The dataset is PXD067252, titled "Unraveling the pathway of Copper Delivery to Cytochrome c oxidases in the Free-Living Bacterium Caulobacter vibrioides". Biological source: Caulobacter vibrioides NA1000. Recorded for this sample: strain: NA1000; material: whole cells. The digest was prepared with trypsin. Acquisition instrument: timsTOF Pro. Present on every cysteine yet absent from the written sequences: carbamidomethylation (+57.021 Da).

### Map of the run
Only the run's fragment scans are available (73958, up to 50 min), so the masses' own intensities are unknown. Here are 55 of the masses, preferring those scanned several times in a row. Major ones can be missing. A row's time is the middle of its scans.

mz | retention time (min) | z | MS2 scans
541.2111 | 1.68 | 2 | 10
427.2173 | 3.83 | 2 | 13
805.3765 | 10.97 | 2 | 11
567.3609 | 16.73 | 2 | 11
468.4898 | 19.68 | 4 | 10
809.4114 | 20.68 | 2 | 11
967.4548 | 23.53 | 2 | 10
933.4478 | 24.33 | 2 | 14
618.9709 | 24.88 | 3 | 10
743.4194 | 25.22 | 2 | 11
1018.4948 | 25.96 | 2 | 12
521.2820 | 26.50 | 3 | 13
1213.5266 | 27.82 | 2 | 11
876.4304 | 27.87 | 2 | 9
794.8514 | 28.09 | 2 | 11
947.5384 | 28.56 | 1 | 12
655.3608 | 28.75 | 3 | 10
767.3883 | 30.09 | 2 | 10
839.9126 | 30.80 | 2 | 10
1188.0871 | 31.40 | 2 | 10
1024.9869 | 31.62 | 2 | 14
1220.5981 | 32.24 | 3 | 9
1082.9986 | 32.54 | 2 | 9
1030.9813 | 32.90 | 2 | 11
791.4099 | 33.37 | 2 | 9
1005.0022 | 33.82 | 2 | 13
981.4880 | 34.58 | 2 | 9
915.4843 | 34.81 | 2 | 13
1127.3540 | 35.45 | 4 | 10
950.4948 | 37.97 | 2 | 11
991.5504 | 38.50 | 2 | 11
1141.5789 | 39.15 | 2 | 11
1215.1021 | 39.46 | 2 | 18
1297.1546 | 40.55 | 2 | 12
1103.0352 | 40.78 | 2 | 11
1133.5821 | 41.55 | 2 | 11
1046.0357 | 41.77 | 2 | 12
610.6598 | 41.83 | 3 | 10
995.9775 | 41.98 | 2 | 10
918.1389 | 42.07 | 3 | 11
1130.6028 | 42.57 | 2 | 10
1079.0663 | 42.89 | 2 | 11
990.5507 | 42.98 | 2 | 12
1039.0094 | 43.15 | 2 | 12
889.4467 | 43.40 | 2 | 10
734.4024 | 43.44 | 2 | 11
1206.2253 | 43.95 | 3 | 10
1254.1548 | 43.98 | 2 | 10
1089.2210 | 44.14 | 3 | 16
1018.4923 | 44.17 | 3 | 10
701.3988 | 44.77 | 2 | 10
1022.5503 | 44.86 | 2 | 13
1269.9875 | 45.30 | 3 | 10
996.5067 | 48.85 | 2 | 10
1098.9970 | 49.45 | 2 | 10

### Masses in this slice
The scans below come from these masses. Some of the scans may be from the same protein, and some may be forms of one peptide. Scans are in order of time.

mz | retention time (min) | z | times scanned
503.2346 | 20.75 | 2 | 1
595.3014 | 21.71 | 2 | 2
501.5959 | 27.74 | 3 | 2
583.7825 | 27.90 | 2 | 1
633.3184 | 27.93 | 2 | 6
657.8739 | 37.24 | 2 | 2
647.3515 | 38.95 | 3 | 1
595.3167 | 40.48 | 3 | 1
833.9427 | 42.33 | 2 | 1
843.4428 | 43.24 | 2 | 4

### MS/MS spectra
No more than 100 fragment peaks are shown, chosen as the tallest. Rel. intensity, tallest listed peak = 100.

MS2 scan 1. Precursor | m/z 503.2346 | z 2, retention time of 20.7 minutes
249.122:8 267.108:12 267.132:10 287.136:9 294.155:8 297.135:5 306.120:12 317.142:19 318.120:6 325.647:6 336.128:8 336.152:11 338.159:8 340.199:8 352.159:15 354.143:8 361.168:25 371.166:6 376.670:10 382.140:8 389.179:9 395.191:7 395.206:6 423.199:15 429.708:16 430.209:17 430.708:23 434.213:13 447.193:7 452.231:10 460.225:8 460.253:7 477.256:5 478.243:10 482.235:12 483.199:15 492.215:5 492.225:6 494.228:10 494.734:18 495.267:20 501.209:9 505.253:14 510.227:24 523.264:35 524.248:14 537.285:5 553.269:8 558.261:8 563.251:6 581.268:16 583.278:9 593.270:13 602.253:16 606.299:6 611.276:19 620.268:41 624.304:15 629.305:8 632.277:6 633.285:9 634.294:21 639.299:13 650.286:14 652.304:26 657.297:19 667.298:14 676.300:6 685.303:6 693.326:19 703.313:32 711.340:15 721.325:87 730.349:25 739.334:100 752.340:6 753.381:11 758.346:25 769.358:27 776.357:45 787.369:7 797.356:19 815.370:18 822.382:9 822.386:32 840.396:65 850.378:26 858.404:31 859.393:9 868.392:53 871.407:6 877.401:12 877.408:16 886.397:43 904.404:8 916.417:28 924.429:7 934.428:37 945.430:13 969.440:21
ID: AGTGVHESFT (confidence 0.99)
Fragment ions:
739.33: b8
721.33: b8-H2O
868.39: b9-H2O
776.36: y7
886.40: b9
620.27: y5
934.43: y9
523.26: b6
858.40: a9
916.42: y9-H2O
652.30: b7
361.17: b8-H2O 2+
758.35: y7-H2O
634.29: b7-H2O
495.27: a6
430.21: y8-H2O 2+
877.41: y8
602.25: y5-H2O
483.20: y4
423.20: internal-GVHE
711.34: a8
505.25: b6-H2O
267.11: internal-HE
336.15: y3-H2O
267.13: y2
494.23: precursor-H2O 2+
287.14: b4
501.21: internal-HESF
859.39: y8-H2O
294.16: internal-GVH
249.12: y2-H2O
354.14: internal-HES
336.13: internal-HES-H2O
395.21: internal-TGVH

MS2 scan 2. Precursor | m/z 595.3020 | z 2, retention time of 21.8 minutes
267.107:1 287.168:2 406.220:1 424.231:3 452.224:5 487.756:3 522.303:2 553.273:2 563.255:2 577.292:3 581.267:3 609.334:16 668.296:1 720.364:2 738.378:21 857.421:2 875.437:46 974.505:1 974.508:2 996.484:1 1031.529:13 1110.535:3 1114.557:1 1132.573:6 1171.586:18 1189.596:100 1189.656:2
ID: GTGVHESFTVR (confidence 0.99)
Fragment ions:
1189.60: precursor
875.44: y7
738.38: y6
609.33: y5
1031.53: y9
1132.57: y10
452.22: b5
424.23: a5
581.27: b6
487.76: y8 2+
522.30: y4
720.36: y6-H2O
857.42: y7-H2O
563.26: b6-H2O
553.27: a6
267.11: internal-HE
974.51: y8
1114.56: y10-H2O
668.30: b7

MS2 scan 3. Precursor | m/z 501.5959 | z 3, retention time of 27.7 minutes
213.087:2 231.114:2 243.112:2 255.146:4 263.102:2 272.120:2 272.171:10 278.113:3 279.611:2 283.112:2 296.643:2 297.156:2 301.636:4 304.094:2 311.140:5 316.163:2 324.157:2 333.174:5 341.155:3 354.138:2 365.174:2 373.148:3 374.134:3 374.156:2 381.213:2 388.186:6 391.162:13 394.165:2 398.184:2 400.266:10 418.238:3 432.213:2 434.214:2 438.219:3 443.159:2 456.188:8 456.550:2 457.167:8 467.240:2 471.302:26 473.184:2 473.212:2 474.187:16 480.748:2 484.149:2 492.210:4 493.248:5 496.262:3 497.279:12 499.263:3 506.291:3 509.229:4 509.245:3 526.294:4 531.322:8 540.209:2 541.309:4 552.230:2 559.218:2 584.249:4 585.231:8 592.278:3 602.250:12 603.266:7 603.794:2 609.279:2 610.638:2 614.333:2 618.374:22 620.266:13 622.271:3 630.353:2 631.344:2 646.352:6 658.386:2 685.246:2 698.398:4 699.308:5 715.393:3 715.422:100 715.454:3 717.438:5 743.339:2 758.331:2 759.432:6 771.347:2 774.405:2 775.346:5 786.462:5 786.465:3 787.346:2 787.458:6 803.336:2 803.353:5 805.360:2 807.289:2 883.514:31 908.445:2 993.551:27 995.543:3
ID: QDFTQPAPFAKPR (confidence 0.99)
Fragment ions:
715.42: y6
883.51: y8
471.30: y4
618.37: y5
620.27: b5
391.16: b3
602.25: b5-H2O
400.27: y3
272.17: y2
786.46: y7
699.31: b6-H2O
698.40: y6-NH3
492.21: b4
255.15: y2-NH3
541.31: internal-PFAKP
374.13: b3-NH3
373.15: b3-H2O
506.29: y9 2+
263.10: internal-DF
316.16: internal-APF
297.16: internal-QPA
630.35: y11 2+

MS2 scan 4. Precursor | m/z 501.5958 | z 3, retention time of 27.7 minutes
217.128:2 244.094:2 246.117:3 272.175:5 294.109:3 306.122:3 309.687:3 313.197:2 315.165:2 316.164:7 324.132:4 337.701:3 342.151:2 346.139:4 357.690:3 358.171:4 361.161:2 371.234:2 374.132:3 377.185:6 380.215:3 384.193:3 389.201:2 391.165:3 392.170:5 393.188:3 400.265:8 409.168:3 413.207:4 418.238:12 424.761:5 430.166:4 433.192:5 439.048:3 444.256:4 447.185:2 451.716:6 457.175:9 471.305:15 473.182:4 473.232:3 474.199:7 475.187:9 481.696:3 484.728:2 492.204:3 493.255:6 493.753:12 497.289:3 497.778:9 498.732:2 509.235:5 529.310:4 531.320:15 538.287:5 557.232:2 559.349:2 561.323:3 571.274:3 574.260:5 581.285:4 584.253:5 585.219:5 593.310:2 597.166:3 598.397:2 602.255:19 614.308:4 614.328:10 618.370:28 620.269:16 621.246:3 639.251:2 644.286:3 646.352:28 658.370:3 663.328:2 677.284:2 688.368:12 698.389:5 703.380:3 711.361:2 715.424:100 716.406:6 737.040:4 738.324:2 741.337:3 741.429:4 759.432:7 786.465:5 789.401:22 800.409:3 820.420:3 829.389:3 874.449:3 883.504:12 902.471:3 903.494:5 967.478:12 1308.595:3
The same precursor as scan 3 and at about the same time. Recurring here: scan 3's b5, y2, y3, y4, y5, y6, y7 and y8.
ID: QDFTQPAPFAKPR (confidence 0.99)
Fragment ions:
715.42: y6
618.37: y5
602.26: b5-H2O
620.27: b5
471.31: y4
883.50: y8
475.19: b4-NH3
497.78: y9-NH3 2+
400.27: y3
474.20: b4-H2O
316.16: internal-APF
377.19: internal-FTQ
786.47: y7
272.18: y2
698.39: y6-NH3
309.69: y5 2+
374.13: b3-NH3
391.17: b3
492.20: b4
244.09: b2

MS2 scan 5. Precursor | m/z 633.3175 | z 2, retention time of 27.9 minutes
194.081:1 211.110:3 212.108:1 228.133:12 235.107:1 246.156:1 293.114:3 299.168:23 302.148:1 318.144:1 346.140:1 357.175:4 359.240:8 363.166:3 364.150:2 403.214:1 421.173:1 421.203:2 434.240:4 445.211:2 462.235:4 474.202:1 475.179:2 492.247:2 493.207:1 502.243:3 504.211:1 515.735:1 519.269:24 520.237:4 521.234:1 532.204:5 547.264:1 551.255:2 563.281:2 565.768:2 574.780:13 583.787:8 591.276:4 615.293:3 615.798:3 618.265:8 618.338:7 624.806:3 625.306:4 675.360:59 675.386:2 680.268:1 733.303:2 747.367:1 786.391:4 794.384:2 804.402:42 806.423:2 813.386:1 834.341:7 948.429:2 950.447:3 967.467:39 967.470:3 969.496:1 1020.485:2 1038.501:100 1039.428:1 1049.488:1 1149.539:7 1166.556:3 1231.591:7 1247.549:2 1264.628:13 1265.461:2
ID: VQAYEGVCIAR (confidence 0.99)
Fragment ions:
1038.50: y9
675.36: y6
804.40: y7
967.47: y8
519.27: y4
299.17: b3
574.78: y10-H2O 2+
228.13: b2
359.24: y3
583.79: y10 2+
618.34: y5
1149.54: y10-NH3
591.28: b5
434.24: a4
625.31: precursor-NH3 2+ 13C
786.39: y7-H2O
462.24: b4
363.17: internal-QAY
502.24: y4-NH3
624.81: precursor-NH3 2+
211.11: b2-NH3
950.45: y8-NH3
293.11: internal-YE
1166.56: y10
364.15: internal-AYE
1020.49: b9
445.21: b4-NH3
563.28: a5
235.11: internal-AY
246.16: y2
421.17: internal-AYEG
747.37: b7
346.14: internal-AYE-H2O

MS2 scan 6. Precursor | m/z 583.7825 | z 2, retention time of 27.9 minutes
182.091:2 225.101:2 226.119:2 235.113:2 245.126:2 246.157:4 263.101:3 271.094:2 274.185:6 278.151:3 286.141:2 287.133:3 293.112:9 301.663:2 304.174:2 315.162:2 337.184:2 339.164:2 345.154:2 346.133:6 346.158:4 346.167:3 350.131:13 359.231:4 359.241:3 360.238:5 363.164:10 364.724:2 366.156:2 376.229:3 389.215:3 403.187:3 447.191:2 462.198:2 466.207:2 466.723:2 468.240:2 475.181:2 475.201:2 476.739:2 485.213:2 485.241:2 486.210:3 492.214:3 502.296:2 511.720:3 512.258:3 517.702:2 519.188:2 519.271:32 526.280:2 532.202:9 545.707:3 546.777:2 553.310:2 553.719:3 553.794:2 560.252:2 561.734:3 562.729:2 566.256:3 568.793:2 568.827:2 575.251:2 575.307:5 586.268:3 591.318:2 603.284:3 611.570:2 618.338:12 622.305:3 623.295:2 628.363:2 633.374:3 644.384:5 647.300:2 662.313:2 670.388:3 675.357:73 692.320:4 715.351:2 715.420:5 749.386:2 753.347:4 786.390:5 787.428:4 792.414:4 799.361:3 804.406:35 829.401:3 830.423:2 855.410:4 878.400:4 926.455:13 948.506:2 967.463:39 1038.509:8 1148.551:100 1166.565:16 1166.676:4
Compared with scan 5, the neutral mass is about 99.07 Da lighter. The peaks in common include scan 5's y2, y3, y4, y5, y6, y7, y8 and y9. Moved by the same mass: scan 5's b4 to 363.16 (b3 here), b5 to 492.21 (b4 here).
ID: QAYEGVCIAR (confidence 0.99)
Fragment ions:
675.36: y6
967.46: y8
804.41: y7
519.27: y4
1166.57: precursor
618.34: y5
363.16: b3
532.20: b5-NH3
1038.51: y9
786.39: y7-H2O
246.16: y2
492.21: b4
359.24: y3
182.09: b2-H2O
345.15: b3-H2O
475.18: b4-NH3
286.14: internal-EGV

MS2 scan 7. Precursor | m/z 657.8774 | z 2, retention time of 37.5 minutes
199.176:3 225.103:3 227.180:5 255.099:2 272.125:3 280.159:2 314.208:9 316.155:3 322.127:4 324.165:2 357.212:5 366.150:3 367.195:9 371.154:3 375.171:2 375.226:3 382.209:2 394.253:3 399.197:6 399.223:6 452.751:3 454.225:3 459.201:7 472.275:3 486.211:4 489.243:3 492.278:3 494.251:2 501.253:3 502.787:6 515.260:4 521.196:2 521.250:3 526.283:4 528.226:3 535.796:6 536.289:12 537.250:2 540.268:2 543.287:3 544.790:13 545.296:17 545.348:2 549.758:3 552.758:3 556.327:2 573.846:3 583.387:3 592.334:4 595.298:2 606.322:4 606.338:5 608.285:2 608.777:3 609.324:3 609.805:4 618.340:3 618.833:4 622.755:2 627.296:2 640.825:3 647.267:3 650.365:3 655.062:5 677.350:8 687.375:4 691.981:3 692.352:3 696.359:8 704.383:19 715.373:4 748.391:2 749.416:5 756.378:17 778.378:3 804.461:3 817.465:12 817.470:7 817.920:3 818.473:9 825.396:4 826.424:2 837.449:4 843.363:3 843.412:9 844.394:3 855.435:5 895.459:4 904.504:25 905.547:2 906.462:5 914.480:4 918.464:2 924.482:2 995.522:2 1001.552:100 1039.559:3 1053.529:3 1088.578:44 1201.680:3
ID: LLSPSIESIEVK (confidence 0.99)
Fragment ions:
1001.55: y9
1088.58: y10
904.50: y8
704.38: y6
545.30: y10 2+ 13C
544.79: y10 2+
536.29: y10-NH3 2+
817.47: y7
314.21: b3
818.47: y7 13C
535.80: y10-H2O 2+
227.18: b2
357.21: y3-H2O
592.33: y11-H2O 2+
375.23: y3
452.75: y8 2+
272.13: internal-SPS
1201.68: y11
492.28: y9-H2O 2+

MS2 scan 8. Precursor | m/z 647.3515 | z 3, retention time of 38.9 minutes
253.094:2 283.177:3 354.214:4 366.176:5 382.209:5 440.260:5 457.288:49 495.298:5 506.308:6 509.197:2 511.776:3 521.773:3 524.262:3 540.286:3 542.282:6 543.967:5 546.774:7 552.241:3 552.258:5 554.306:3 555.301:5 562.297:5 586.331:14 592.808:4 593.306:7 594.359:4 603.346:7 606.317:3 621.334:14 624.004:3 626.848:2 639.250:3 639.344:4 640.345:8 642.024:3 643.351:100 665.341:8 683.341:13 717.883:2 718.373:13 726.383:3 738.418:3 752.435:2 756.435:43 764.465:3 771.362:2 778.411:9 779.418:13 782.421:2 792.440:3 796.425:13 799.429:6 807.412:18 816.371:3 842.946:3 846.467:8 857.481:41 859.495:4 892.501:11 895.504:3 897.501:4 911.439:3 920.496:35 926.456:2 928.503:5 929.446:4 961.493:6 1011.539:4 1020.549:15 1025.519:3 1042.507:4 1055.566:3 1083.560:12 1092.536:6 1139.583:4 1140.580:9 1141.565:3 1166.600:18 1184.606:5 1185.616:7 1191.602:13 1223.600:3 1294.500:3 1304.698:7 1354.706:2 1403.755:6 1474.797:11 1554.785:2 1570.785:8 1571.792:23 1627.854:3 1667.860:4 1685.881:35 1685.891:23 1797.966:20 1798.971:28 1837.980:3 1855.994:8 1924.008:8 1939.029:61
ID: AAIIHDWLYTIGEPGKR (confidence 0.99)
Fragment ions:
643.35: y6
457.29: y4
756.44: y7
857.48: y8
920.50: b8
1798.97: y15 13C
1571.79: y13
1797.97: y15
807.41: b7
1166.60: b10-H2O
1020.55: y9
586.33: y5
621.33: b6
779.42: a7
1083.56: b9
892.50: a8
640.35: b11-H2O 2+
1185.62: b10 13C
506.31: b5
542.28: b9 2+
562.30: y14 3+
1184.61: b10
440.26: y4-NH3
552.26: internal-IHDW
366.18: internal-IHD
592.81: b10 2+
1667.86: y14-NH3
283.18: internal-PGK
842.95: y14 2+
1055.57: a9
738.42: y7-H2O
1354.71: b12
253.09: internal-HD
1554.79: y13-NH3
Probably co-isolated: KPDGDVLAMNVIEEIHR, charge 3, m/z 646.00; its peaks: y4 554.31, y5 683.34, y6 796.43, y7 895.50, y9 1140.58

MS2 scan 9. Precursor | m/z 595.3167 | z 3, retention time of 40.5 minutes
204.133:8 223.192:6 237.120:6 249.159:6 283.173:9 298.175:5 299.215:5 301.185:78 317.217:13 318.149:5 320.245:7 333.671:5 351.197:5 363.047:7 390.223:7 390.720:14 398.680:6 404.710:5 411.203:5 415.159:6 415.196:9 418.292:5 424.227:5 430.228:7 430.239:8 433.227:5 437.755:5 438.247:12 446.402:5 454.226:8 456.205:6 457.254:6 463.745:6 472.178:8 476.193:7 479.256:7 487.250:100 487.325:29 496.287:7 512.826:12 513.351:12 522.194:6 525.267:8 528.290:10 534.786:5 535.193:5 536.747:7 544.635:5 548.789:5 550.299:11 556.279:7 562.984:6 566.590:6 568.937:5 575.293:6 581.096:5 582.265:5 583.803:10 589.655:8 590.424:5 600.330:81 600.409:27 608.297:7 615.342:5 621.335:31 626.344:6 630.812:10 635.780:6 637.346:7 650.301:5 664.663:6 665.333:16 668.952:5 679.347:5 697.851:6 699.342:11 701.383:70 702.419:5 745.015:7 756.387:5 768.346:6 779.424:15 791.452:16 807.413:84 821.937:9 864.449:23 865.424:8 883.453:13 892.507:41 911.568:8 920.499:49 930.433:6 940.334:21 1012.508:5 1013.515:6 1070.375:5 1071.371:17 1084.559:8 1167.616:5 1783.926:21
Relative to scan 8, this peptide measures about 156.10 Da lighter. Shared peaks include scan 8's b6, b7 and b8. Shifted by that mass: scan 8's y4 to 301.19 (y3 here), y5 to 430.23 (y4 here), y6 to 487.25 (y5 here), y7 to 600.33 (y6 here), y8 to 701.38 (y7 here).
ID: AAIIHDWLYTIGEPGK (confidence 0.99)
Fragment ions:
487.25: y5
807.41: b7
600.33: y6
301.19: y3
701.38: y7
920.50: b8
892.51: a8
621.34: b6
864.45: y8
1783.93: precursor
779.42: a7
699.34: y12-H2O 2+
630.81: y11-H2O 2+
583.80: b10-H2O 2+
283.17: y3-H2O
415.20: internal-DWL
204.13: y2
430.23: y4
756.39: y13-NH3 2+
351.20: y7 2+

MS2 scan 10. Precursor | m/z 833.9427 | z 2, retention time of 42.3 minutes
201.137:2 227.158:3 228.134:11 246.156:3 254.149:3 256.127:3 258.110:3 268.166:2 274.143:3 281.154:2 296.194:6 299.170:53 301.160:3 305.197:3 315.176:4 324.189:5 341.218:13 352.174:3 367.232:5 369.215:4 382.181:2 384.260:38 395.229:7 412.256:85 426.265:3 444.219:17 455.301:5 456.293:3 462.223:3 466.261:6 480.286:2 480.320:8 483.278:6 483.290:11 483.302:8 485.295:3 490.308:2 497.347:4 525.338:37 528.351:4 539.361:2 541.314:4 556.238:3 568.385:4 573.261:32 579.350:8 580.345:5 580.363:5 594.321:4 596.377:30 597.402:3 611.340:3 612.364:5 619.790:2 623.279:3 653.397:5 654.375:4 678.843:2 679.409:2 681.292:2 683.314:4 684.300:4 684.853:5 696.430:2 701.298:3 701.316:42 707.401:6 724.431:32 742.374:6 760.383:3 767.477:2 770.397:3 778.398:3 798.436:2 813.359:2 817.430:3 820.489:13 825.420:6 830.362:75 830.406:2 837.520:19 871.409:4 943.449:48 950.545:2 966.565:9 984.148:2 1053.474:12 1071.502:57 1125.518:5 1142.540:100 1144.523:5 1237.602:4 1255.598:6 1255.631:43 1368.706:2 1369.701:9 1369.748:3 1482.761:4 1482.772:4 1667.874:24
ID: AINIIAQLEQEES[Dehydrated]AR (confidence 0.75) or AINIIAQLEQEE[Dehydrated]SAR (confidence 0.10)
Positional isomers that this scan does not fully resolve.
Fragment ions (best match):
1142.54: y10
412.26: b4
830.36: y7
1071.50: y9
299.17: b3
943.45: y8
1255.63: y11
701.32: y6
384.26: a4
525.34: b5
724.43: b7
573.26: y5
596.38: b6
837.52: b8
444.22: y4
341.22: internal-INI
820.49: b8-NH3
228.13: internal-IN
966.57: b9
579.35: b6-NH3
395.23: b4-NH3
825.42: precursor-NH3 2+
707.40: b7-NH3
684.85: y12 2+
1125.52: y10-NH3
497.35: a5
568.39: a6
1237.60: y11-H2O
683.31: y6-H2O
684.30: y6-NH3
1482.76: y13
315.18: y3
258.11: internal-EQ
556.24: y5-NH3
246.16: y2
1368.71: y12
798.44: y14 2+

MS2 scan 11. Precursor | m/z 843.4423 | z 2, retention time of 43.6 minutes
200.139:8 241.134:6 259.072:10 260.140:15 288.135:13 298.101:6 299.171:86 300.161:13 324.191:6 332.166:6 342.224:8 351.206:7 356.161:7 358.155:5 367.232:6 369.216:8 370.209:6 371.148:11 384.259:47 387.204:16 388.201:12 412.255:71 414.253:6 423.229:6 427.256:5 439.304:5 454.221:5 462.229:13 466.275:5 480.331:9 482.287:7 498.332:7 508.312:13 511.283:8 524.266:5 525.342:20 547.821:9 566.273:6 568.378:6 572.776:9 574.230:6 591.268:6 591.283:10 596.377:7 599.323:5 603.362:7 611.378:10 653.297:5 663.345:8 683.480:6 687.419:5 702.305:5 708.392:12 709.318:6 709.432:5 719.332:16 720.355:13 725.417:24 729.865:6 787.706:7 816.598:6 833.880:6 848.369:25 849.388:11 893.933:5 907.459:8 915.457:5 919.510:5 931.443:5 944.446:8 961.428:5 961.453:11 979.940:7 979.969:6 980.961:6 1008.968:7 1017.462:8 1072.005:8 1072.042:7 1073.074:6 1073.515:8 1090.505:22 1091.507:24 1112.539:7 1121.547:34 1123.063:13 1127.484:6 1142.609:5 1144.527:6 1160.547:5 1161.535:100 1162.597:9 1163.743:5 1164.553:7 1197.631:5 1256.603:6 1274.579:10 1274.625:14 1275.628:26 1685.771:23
ID: AINIIAQ[Deamidated]LEQEESAR (confidence 0.99)
Fragment ions:
1161.54: y10
299.17: b3
412.26: b4
384.26: a4
848.37: y7
725.42: b7
1091.51: y9 13C
1090.51: y9
525.34: b5
719.33: y6
1274.63: y11
462.23: y4
508.31: b5-NH3
708.39: b7-NH3
961.45: y8
596.38: b6
1256.60: y11-H2O
568.38: a6
591.27: y5
427.26: internal-IIAQ[Deamidated]
702.31: y6-NH3

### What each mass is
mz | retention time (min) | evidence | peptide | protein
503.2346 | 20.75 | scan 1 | AGTGVHESFT | rplS
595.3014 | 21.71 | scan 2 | GTGVHESFTVR | rplS
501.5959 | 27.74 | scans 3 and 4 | QDFTQPAPFAKPR | DUF1353 domain-containing protein (A0A0H3C324)
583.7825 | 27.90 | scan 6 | QAYEGVCIAR | rplS
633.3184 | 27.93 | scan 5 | VQAYEGVCIAR | rplS
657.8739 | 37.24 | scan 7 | LLSPSIESIEVK | rplS
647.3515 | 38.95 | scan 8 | AAIIHDWLYTIGEPGKR | DUF1353 domain-containing protein (A0A0H3C324)
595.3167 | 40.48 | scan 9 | AAIIHDWLYTIGEPGK | DUF1353 domain-containing protein (A0A0H3C324)
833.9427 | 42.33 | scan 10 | AINIIAQLEQEES[Dehydrated]AR (site uncertain) | rplS
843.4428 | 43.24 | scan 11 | AINIIAQ[Deamidated]LEQEESAR | rplS

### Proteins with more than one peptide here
- Scans 1, 2, 5, 6, 7, 10 and 11: 6 peptides of Large ribosomal subunit protein bL19 (rplS, P58167). These scans cover residues 2-16, 46-68 and 82-93 of its 131 residues.
- Scans 3, 4, 8 and 9: 3 peptides of DUF1353 domain-containing protein (CCNA_00218, A0A0H3C324). These scans cover residues 111-127 and 177-189 of its 248 residues.